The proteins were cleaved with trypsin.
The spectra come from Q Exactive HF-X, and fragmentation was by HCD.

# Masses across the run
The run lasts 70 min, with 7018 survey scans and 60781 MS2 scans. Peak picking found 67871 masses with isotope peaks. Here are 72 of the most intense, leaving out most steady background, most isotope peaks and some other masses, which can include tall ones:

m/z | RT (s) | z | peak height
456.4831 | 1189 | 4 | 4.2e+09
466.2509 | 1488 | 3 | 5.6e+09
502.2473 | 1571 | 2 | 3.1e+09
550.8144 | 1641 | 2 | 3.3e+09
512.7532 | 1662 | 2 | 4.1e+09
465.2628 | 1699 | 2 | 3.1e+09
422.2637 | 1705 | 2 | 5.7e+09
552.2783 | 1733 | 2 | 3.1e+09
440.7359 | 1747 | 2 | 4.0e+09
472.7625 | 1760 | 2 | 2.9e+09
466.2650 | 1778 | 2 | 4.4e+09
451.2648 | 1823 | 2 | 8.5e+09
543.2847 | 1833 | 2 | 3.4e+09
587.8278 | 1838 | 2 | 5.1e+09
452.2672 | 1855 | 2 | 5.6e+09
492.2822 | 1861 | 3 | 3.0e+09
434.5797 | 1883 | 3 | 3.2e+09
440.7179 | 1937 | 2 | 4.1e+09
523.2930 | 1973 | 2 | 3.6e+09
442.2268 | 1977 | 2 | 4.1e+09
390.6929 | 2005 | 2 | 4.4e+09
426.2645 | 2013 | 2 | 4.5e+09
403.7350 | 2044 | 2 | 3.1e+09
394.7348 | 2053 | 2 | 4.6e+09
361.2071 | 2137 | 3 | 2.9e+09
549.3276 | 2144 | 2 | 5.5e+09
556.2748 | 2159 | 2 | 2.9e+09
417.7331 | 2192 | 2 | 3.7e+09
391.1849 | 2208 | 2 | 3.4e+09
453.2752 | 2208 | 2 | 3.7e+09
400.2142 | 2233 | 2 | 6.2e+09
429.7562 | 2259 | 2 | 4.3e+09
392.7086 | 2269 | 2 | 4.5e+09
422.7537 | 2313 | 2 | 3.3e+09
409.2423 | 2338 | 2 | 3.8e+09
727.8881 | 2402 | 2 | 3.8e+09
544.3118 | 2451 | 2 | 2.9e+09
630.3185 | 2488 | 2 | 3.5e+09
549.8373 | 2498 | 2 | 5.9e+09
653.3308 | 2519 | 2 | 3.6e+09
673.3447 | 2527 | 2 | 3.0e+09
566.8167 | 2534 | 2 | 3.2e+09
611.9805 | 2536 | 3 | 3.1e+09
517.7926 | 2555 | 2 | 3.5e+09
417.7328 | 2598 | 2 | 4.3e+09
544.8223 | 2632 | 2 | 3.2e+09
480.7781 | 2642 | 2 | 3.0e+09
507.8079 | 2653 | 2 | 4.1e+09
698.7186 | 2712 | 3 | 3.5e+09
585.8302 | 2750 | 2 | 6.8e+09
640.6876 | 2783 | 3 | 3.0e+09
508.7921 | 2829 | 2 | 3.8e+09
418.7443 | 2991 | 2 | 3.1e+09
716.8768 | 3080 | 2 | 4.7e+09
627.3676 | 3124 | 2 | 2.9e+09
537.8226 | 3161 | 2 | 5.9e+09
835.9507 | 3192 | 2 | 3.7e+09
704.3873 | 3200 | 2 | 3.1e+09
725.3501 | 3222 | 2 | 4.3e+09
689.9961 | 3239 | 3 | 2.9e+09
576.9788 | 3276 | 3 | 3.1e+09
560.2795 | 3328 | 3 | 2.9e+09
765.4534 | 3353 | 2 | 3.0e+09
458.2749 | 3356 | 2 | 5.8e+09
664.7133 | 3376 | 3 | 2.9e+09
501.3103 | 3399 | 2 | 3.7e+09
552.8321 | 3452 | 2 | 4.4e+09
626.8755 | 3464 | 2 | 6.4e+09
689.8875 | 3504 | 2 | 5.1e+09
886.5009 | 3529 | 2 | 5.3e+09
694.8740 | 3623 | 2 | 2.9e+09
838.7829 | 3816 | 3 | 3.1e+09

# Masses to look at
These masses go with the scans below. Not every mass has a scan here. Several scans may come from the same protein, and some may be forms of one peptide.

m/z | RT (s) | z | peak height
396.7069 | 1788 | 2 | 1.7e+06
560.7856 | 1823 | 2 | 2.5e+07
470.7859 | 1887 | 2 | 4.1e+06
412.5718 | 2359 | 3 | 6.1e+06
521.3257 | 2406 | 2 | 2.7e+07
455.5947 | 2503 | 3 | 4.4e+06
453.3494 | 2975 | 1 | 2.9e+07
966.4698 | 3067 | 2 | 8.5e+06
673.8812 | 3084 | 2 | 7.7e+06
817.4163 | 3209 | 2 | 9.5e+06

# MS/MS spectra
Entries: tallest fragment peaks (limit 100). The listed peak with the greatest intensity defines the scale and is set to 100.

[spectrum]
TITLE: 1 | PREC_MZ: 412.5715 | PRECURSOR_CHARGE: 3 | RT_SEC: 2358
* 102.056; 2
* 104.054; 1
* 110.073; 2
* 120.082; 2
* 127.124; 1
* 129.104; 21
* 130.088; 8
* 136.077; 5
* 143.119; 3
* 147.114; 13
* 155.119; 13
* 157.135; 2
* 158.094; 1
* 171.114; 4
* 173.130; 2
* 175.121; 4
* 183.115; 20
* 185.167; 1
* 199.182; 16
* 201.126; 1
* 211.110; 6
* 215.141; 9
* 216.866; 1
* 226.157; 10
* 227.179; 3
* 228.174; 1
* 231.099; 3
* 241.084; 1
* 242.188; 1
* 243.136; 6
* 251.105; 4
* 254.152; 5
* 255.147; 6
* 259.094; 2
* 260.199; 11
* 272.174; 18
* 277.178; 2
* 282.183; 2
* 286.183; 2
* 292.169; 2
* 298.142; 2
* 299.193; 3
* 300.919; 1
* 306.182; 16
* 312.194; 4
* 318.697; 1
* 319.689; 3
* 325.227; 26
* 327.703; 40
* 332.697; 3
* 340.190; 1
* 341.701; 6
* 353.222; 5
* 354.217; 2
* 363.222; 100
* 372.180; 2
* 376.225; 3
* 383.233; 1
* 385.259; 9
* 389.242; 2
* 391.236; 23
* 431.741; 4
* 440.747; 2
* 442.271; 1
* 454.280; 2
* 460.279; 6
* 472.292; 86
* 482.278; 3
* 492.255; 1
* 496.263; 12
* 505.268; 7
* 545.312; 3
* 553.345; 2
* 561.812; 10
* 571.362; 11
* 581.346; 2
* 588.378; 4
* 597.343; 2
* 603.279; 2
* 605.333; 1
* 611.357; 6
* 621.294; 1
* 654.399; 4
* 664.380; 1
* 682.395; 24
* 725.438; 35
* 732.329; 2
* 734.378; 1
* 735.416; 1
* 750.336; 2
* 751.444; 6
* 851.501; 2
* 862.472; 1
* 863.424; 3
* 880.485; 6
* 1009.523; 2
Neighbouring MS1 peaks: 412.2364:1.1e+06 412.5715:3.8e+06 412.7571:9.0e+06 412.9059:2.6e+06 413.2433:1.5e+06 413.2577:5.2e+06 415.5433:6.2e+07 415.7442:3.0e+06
Possible sequences: {"LLEEYKAEIK": "99%"}
Source protein: DNA-binding protein (KIJ07_04650, A0ABS7V3P8)
Peaks accounted for: 129.104 [y(1)-H2O], 199.182 [a(2)], 147.114 [y(1)], 496.263 [y(8)-H2O++], 260.199 [y(2)], 561.812 [y(9)++], 130.088 [y(1)-NH3], 505.268 [y(8)++], 880.485 [y(7)], 460.279 [y(4)], 751.444 [y(6)], 136.077 [Y immonium], 431.741 [y(7)-H2O++], 588.378 [y(5)], 227.179 [b(2)], 376.225 [y(6)++], 1009.523 [y(8)], 102.056 [E immonium], 389.242 [y(3)], 440.747 [y(7)++], 862.472 [y(7)-H2O], 242.188 [y(2)-H2O], 442.271 [y(4)-H2O]

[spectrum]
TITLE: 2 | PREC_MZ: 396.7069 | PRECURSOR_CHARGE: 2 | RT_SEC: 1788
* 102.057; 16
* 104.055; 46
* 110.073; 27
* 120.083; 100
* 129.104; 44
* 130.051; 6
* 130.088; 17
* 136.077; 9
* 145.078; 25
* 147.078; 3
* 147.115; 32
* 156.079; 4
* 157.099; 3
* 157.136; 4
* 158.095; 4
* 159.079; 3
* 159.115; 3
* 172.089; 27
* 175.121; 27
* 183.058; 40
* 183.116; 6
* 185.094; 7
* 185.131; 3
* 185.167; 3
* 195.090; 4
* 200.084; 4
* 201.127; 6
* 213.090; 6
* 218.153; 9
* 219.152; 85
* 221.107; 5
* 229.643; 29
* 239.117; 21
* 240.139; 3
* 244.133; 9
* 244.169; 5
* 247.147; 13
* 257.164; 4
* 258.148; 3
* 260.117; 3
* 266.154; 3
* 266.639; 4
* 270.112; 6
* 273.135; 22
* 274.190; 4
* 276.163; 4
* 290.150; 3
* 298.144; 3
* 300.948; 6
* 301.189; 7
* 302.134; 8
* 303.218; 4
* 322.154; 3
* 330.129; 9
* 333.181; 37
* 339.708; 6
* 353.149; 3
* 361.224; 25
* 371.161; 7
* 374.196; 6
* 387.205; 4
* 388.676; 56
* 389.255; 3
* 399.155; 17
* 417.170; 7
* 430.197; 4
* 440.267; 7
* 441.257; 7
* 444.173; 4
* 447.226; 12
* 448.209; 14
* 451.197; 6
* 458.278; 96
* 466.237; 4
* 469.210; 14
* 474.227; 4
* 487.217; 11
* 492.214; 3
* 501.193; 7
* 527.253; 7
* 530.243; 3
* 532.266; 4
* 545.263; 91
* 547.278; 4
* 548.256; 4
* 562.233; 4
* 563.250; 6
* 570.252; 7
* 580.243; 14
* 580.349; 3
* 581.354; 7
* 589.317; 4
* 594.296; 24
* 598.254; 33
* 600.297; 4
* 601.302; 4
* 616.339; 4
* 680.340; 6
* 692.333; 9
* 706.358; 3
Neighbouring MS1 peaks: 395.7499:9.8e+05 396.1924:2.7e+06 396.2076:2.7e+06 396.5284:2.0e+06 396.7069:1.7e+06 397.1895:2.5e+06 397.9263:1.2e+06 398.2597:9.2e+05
Possible sequences: no reliable match

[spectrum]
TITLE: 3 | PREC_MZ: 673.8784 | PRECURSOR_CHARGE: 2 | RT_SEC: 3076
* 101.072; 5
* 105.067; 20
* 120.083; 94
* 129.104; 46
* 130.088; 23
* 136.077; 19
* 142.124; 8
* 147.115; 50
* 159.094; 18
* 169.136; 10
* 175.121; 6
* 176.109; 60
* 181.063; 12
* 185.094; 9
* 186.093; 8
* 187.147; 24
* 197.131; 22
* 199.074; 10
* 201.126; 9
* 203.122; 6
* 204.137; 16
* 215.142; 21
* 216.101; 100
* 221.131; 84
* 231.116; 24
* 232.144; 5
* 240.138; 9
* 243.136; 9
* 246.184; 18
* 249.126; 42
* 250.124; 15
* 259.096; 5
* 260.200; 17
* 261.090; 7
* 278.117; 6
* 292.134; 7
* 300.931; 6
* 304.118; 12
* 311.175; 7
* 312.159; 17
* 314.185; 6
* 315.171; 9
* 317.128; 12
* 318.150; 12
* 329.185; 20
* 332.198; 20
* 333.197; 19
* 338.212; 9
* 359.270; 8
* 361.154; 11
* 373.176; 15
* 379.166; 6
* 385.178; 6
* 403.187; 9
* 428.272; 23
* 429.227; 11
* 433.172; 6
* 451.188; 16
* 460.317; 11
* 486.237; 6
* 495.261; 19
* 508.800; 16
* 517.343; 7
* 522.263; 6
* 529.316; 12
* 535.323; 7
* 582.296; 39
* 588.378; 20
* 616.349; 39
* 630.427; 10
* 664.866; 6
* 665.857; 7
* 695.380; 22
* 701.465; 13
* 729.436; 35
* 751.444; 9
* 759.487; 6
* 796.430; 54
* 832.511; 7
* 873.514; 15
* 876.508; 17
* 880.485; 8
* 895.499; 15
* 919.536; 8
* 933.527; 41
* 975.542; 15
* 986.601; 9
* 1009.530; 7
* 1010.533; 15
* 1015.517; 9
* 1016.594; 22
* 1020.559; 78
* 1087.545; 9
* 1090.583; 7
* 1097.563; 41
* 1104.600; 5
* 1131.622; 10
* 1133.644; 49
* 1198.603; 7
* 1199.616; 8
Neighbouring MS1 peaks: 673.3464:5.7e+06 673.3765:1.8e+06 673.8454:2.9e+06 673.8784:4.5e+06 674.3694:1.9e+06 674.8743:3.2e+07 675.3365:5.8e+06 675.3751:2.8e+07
Against scan 1, the neutral mass is about 111.05 Da heavier. Recurring here: that scan's y(1), y(2), y(5), y(6), y(7) and y(8).
Possible sequences: {"(-17.03)-QLLEEYKAEIK": "90%"}
Source protein: DNA-binding protein (KIJ07_04650, A0ABS7V3P8)
Peaks accounted for: 147.115 [y(1)], 129.104 [y(1)-H2O], 130.088 [y(1)-NH3], 197.131 [a(2)], 588.378 [y(5)], 136.077 [Y immonium], 260.200 [y(2)], 338.212 [b(3)], 751.444 [y(6)], 1087.545 [b(9)], 880.485 [y(7)], 1009.530 [y(8)], 664.866 [precursor-H2O++], 101.072 [Q immonium], 1104.600 [y(9)-H2O]
Likely also present: FTSDVTLSYQGK, 2+, precursor 673.34. Ions: 204.137 [y(2)], 249.126 [b(2)], 332.198 [y(3)], 451.188 [b(4)], 495.261 [y(4)], 582.296 [y(5)], 695.380 [y(6)], 796.430 [y(7)], 895.499 [y(8)], 1010.533 [y(9)], 1097.563 [y(10)], 1198.603 [y(11)]

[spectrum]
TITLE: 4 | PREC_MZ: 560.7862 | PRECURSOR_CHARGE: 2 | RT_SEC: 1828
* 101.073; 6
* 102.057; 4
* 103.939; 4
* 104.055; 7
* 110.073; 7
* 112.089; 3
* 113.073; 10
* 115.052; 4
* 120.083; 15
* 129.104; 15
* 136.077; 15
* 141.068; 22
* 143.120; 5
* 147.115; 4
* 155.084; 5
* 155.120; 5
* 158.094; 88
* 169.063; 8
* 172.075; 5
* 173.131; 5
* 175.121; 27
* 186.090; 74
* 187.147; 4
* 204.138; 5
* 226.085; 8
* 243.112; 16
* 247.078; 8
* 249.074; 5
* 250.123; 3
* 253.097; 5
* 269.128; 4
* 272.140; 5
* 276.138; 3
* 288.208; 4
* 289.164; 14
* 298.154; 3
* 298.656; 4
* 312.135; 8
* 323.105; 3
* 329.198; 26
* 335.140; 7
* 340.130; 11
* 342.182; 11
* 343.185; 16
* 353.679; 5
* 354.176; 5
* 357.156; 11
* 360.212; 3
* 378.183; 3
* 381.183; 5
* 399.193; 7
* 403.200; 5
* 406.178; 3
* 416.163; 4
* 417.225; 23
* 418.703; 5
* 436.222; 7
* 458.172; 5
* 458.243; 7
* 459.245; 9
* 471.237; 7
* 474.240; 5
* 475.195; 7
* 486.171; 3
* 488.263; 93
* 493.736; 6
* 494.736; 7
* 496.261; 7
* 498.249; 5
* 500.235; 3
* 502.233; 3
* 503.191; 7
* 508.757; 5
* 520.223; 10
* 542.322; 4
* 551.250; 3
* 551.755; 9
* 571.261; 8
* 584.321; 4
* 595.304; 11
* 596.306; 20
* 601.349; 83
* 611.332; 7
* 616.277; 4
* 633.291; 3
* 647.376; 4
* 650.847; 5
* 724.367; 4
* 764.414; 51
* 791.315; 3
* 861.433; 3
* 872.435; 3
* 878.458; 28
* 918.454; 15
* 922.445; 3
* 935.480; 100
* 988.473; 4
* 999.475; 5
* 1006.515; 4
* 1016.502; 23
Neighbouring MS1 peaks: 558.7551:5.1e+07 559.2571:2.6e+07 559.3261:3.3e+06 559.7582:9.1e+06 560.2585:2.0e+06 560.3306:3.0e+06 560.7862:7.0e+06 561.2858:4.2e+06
Possible sequences: {"NAGNYLAQNR": "99%"}
Source protein: SsrA-binding protein (smpB, A0AB35FXT5)
Peaks accounted for: 935.480 [y(8)], 488.263 [y(4)], 158.094 [a(2)], 601.349 [y(5)], 186.090 [b(2)], 764.414 [y(6)], 878.458 [y(7)], 175.121 [y(1)], 417.225 [y(3)], 243.112 [b(3)], 136.077 [Y immonium], 918.454 [y(8)-NH3], 289.164 [y(2)], 357.156 [b(4)], 340.130 [b(4)-NH3], 520.223 [b(5)], 169.063 [b(2)-NH3], 226.085 [b(3)-NH3], 471.237 [y(4)-NH3], 503.191 [b(5)-NH3], 335.140 [internal-GNY], 101.073 [Q immonium], 172.075 [internal-GN], 272.140 [y(2)-NH3], 1006.515 [y(9)], 616.277 [b(6)-NH3], 584.321 [y(5)-NH3], 861.433 [y(7)-NH3], 406.178 [internal-AGNY], 112.089 [R-NH3 immonium]

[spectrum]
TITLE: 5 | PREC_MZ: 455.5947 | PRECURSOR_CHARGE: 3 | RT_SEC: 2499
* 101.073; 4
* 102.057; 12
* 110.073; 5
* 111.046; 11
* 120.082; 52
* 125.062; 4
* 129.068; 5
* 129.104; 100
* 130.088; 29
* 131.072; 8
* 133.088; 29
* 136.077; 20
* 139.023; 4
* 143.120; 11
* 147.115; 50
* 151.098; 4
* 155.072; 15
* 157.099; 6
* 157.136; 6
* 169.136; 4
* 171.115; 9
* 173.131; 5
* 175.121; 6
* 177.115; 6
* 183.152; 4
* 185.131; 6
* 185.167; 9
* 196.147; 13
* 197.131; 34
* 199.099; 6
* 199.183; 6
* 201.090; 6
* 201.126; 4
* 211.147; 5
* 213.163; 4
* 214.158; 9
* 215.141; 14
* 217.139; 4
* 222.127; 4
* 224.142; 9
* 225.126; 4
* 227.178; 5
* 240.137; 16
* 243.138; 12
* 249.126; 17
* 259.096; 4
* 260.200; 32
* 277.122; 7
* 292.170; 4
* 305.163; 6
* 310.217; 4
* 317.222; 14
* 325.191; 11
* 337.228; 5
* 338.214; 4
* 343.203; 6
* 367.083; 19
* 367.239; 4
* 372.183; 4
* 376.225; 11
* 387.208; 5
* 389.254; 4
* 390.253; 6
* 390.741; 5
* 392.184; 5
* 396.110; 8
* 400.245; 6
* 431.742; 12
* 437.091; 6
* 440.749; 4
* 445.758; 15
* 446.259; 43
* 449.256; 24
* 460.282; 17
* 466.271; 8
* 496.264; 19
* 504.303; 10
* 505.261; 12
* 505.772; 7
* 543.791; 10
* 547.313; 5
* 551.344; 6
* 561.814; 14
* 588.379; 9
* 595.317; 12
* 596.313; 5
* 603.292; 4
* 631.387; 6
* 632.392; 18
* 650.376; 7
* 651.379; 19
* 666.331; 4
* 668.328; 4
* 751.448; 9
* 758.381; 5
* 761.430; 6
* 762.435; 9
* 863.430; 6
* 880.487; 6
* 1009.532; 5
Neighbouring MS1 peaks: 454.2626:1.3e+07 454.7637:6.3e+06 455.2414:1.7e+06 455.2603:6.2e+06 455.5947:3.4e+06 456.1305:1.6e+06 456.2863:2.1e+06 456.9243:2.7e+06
Possible sequences: {"QLLEEYKAEIK with an M+1 precursor": "99%"}
Source protein: DNA-binding protein (KIJ07_04650, A0ABS7V3P8)
Peaks accounted for: 129.104 [y(1)-H2O], 147.115 [y(1)], 260.200 [y(2)], 130.088 [y(1)-NH3], 449.256 [precursor-H2O+++], 136.077 [Y immonium], 496.264 [y(8)-H2O++], 460.282 [y(4)], 561.814 [y(9)++], 102.057 [E immonium], 431.742 [y(7)-H2O++], 595.317 [b(5)-H2O], 376.225 [y(6)++], 751.448 [y(6)], 224.142 [b(2)-H2O], 588.379 [y(5)], 214.158 [a(2)], 466.271 [b(4)-H2O], 880.487 [y(7)], 758.381 [b(6)-H2O], 1009.532 [y(8)], 337.228 [b(3)-H2O], 372.183 [internal-LEE], 225.126 [b(2)-NH3], 101.073 [a(1)], 338.214 [b(3)-NH3], 440.749 [y(7)++]

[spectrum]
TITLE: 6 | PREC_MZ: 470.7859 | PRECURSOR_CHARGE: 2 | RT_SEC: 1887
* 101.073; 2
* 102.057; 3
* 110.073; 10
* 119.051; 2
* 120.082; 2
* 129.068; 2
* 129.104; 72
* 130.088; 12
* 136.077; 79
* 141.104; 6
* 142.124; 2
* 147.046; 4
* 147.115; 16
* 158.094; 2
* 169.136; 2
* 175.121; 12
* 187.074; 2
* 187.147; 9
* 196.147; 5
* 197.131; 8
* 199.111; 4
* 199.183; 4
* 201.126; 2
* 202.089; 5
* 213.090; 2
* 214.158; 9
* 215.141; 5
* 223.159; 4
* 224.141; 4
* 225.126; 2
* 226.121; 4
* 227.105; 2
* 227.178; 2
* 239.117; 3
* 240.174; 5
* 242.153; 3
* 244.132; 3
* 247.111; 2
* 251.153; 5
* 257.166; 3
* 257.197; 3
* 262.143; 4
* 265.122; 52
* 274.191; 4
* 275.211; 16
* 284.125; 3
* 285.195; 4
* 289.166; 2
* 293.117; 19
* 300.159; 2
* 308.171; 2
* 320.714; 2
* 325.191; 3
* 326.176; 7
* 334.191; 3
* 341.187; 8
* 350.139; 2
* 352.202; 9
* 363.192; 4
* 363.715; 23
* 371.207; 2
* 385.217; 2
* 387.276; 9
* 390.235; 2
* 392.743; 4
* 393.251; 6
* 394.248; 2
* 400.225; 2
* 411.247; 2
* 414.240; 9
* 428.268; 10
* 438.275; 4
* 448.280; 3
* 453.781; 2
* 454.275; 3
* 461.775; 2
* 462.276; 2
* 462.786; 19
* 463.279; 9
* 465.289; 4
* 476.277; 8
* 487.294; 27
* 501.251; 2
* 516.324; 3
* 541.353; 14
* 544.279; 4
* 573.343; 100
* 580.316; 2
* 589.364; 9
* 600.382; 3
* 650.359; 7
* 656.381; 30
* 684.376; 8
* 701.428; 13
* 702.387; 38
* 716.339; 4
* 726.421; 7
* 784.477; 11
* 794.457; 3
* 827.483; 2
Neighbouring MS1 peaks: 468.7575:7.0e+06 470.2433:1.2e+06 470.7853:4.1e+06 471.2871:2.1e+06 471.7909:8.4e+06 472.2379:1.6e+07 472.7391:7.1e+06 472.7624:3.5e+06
Possible sequences: {"LTHILTDK": "90%"}
Source protein: DUF1003 domain-containing protein (KIJ07_01770, A0ABS7V1C2)
Peaks accounted for: 129.104 [y(1)-H2O], 363.715 [y(6)++], 147.115 [y(1)], 130.088 [y(1)-NH3], 110.073 [H immonium], 187.147 [a(2)], 414.240 [y(7)++], 589.364 [y(5)], 352.202 [b(3)], 476.277 [y(4)], 197.131 [b(2)-H2O], 726.421 [y(6)], 215.141 [b(2)], 363.192 [y(3)], 224.141 [b(4)-H2O++], 262.143 [y(2)], 465.289 [b(4)], 794.457 [b(7)], 244.132 [y(2)-H2O], 334.191 [b(3)-H2O], 462.276 [precursor-H2O++ M+1], 461.775 [precursor-H2O++]

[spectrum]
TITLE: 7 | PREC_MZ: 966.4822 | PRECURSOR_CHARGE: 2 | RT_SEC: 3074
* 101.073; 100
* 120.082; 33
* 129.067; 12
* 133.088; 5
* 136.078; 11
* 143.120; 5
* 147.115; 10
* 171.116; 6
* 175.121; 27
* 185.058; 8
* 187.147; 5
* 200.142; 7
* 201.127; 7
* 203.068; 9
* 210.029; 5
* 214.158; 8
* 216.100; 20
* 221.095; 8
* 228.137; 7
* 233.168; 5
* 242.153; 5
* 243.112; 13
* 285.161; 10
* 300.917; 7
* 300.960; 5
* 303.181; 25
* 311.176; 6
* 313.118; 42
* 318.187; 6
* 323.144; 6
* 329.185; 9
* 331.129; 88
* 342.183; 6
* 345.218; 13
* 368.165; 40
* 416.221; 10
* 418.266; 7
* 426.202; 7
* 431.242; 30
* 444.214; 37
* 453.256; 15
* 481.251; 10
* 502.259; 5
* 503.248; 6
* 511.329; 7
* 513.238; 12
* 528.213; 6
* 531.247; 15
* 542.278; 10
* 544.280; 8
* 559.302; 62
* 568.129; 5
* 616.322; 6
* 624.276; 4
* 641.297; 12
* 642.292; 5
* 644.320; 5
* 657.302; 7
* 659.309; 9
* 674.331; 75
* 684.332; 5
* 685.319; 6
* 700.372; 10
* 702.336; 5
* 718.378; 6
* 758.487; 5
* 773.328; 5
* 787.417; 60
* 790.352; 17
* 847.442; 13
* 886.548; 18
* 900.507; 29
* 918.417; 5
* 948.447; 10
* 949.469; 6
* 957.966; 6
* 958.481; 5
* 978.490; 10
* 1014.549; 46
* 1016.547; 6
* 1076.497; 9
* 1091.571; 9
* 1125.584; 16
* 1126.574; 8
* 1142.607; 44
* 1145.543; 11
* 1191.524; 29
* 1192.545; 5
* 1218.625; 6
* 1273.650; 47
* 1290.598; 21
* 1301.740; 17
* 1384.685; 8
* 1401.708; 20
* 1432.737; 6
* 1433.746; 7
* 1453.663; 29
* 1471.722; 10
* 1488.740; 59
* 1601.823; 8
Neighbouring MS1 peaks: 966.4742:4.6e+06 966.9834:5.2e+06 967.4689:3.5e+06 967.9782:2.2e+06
Possible sequences: {"DSQISQMQNLLDQQQR": "99%"}
Source protein: DNA-binding protein (KIJ07_04650, A0ABS7V3P8)
Peaks accounted for: 101.073 [Q immonium], 331.129 [b(3)], 674.331 [y(5)], 559.302 [y(4)], 787.417 [y(6)], 1488.740 [y(12)], 1273.650 [y(10)], 1014.549 [y(8)], 1142.607 [y(9)], 313.118 [b(3)-H2O], 444.214 [b(4)], 431.242 [y(3)], 900.507 [y(7)], 175.121 [y(1)], 303.181 [y(2)], 216.100 [internal-SQ], 1401.708 [y(11)], 790.352 [b(7)], 1125.584 [y(9)-NH3], 531.247 [b(5)], 243.112 [internal-QN], 641.297 [b(6)-H2O], 513.238 [b(5)-H2O], 1145.543 [b(10)], 416.221 [a(4)], 542.278 [y(4)-NH3], 1471.722 [y(12)-NH3], 329.185 [internal-SQI], 203.068 [b(2)], 659.309 [b(6)], 1384.685 [y(11)-NH3], 214.158 [internal-QI-CO], 1601.823 [y(13)], 185.058 [b(2)-H2O], 228.137 [internal-NL], 200.142 [internal-NL-CO], 426.202 [b(4)-H2O], 657.302 [y(5)-NH3], 201.127 [internal-IS], 311.176 [internal-SQI-H2O], 957.966 [precursor-NH3++], 242.153 [internal-QI], 773.328 [b(7)-NH3], 918.417 [b(8)]

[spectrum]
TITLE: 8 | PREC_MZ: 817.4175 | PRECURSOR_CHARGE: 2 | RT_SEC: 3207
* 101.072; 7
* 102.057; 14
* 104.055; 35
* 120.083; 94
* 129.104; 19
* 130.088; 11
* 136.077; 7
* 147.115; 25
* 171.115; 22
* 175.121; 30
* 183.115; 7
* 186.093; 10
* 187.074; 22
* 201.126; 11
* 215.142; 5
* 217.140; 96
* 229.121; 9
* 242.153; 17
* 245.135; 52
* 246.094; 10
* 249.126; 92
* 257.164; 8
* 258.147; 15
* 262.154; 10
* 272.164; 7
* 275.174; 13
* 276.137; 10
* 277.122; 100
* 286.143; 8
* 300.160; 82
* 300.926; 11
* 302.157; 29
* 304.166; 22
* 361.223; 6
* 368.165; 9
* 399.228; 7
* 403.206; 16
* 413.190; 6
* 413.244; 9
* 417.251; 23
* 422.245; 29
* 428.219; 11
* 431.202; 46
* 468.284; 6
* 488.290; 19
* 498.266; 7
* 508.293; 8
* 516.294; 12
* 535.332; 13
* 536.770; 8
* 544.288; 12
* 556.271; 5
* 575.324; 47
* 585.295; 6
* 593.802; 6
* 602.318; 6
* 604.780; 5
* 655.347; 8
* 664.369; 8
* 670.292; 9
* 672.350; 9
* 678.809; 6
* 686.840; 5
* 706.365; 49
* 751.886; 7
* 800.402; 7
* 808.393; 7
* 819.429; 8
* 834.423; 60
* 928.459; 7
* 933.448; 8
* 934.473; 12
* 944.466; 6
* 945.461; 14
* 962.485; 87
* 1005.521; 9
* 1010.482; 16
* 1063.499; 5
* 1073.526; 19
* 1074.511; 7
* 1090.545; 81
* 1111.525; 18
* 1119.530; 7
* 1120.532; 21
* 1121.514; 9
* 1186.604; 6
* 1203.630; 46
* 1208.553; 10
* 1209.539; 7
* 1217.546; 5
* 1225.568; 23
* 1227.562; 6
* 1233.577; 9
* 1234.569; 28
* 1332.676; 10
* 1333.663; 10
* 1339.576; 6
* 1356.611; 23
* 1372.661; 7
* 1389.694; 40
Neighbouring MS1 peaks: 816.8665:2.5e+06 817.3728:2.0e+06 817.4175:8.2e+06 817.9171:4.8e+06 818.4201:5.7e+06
Possible sequences: {"MLGELQQQMSALER": "99%"}
Source protein: DUF1003 domain-containing protein (KIJ07_01770, A0ABS7V1C2)
Peaks accounted for: 217.140 [a(2)], 962.485 [y(8)], 1090.545 [y(9)], 834.423 [y(7)], 245.135 [b(2)], 706.365 [y(6)], 575.324 [y(5)], 1203.630 [y(10)], 431.202 [b(4)], 1389.694 [y(12)], 104.055 [M immonium], 175.121 [y(1)], 302.157 [b(3)], 417.251 [y(3)], 187.074 [internal-GE], 304.166 [y(2)], 1073.526 [y(9)-NH3], 488.290 [y(4)], 242.153 [internal-LQ], 403.206 [a(4)], 102.057 [E immonium], 945.461 [y(8)-NH3], 516.294 [a(5)], 544.288 [b(5)], 428.219 [internal-GELQ], 1332.676 [y(11)], 672.350 [b(6)], 413.244 [internal-LGEL], 536.770 [y(9)-H2O++], 272.164 [internal-SAL], 1372.661 [y(12)-NH3], 101.072 [Q immonium], 800.402 [b(7)], 928.459 [b(8)], 602.318 [y(10)++], 944.466 [y(8)-H2O], 1186.604 [y(10)-NH3], 413.190 [b(4)-H2O], 593.802 [y(10)-NH3++], 686.840 [y(12)-NH3++]
Likely also present: IGEVNGEDYFFVSR, 2+, precursor 816.40. Ions: 171.115 [b(2)], 262.154 [y(2)], 300.160 [b(3)], 361.223 [y(3)], 399.228 [b(4)], 508.293 [y(4)], 1119.530 [y(9)], 1233.577 [y(10)]

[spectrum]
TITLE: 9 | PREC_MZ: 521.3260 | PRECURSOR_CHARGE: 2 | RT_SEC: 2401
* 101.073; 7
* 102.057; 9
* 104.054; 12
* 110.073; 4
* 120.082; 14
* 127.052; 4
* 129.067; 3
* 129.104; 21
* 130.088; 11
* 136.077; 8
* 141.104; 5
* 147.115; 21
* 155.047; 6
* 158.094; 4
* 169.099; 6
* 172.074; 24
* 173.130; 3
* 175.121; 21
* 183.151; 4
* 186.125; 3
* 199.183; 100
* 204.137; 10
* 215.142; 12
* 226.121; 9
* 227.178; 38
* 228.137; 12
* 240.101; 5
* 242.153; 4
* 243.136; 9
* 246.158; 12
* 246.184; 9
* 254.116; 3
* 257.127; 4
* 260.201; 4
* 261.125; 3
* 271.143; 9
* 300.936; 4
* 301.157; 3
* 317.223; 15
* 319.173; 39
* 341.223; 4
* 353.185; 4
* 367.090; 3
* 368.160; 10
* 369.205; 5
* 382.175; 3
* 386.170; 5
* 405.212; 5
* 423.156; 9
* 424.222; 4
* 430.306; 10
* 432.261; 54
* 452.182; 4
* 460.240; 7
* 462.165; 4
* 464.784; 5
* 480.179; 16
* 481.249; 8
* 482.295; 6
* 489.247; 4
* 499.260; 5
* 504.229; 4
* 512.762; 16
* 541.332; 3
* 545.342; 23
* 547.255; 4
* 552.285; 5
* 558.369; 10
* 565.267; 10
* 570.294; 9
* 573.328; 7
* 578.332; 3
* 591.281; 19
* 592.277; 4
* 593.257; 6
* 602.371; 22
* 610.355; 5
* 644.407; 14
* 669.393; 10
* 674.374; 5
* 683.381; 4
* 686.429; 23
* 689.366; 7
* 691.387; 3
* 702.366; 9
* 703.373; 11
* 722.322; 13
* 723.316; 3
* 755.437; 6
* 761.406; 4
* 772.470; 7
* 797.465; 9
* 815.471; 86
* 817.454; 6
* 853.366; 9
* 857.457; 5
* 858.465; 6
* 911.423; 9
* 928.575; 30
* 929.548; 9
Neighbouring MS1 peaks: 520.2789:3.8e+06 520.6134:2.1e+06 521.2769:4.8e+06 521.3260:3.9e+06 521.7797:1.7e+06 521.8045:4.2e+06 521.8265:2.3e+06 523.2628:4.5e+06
Possible sequences: {"ILEQQLAVK": "99%"}
Source protein: DNA-binding protein (KIJ07_04650, A0ABS7V3P8)
Peaks accounted for: 199.183 [a(2)], 815.471 [y(7)], 227.178 [b(2)], 686.429 [y(6)], 147.115 [y(1)], 129.104 [y(1)-H2O], 317.223 [y(3)], 130.088 [y(1)-NH3], 669.393 [y(6)-NH3], 558.369 [y(5)], 368.160 [internal-EQQ-H2O], 430.306 [y(4)], 797.465 [y(7)-H2O], 246.184 [y(2)], 102.057 [E immonium], 101.073 [Q immonium], 499.260 [internal-LEQQ], 464.784 [y(8)++], 386.170 [internal-EQQ]

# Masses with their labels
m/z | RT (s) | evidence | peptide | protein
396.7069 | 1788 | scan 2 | unknown | -
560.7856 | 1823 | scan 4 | NAGNYLAQNR | smpB
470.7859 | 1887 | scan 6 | LTHILTDK | DUF1003 domain-containing protein (A0ABS7V1C2)
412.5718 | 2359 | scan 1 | LLEEYKAEIK | DNA-binding protein (A0ABS7V3P8)
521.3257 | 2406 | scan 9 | ILEQQLAVK | DNA-binding protein (A0ABS7V3P8)
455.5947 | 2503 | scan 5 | QLLEEYKAEIK with an M+1 precursor | DNA-binding protein (A0ABS7V3P8)
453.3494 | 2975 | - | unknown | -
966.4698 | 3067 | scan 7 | DSQISQMQNLLDQQQR | DNA-binding protein (A0ABS7V3P8)
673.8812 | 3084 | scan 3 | (-17.03)-QLLEEYKAEIK | DNA-binding protein (A0ABS7V3P8)
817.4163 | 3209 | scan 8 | MLGELQQQMSALER | DUF1003 domain-containing protein (A0ABS7V1C2)

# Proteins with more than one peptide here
- Scans 1, 3, 5, 7 and 9: 4 peptides of DNA-binding protein (KIJ07_04650, A0ABS7V3P8). These scans cover residues 98-106, 114-129 and 136-146 of its 190 residues.
- Scans 6 and 8: 2 peptides of DUF1003 domain-containing protein (KIJ07_01770, A0ABS7V1C2). These scans cover residues 80-87 and 225-238 of its 241 residues.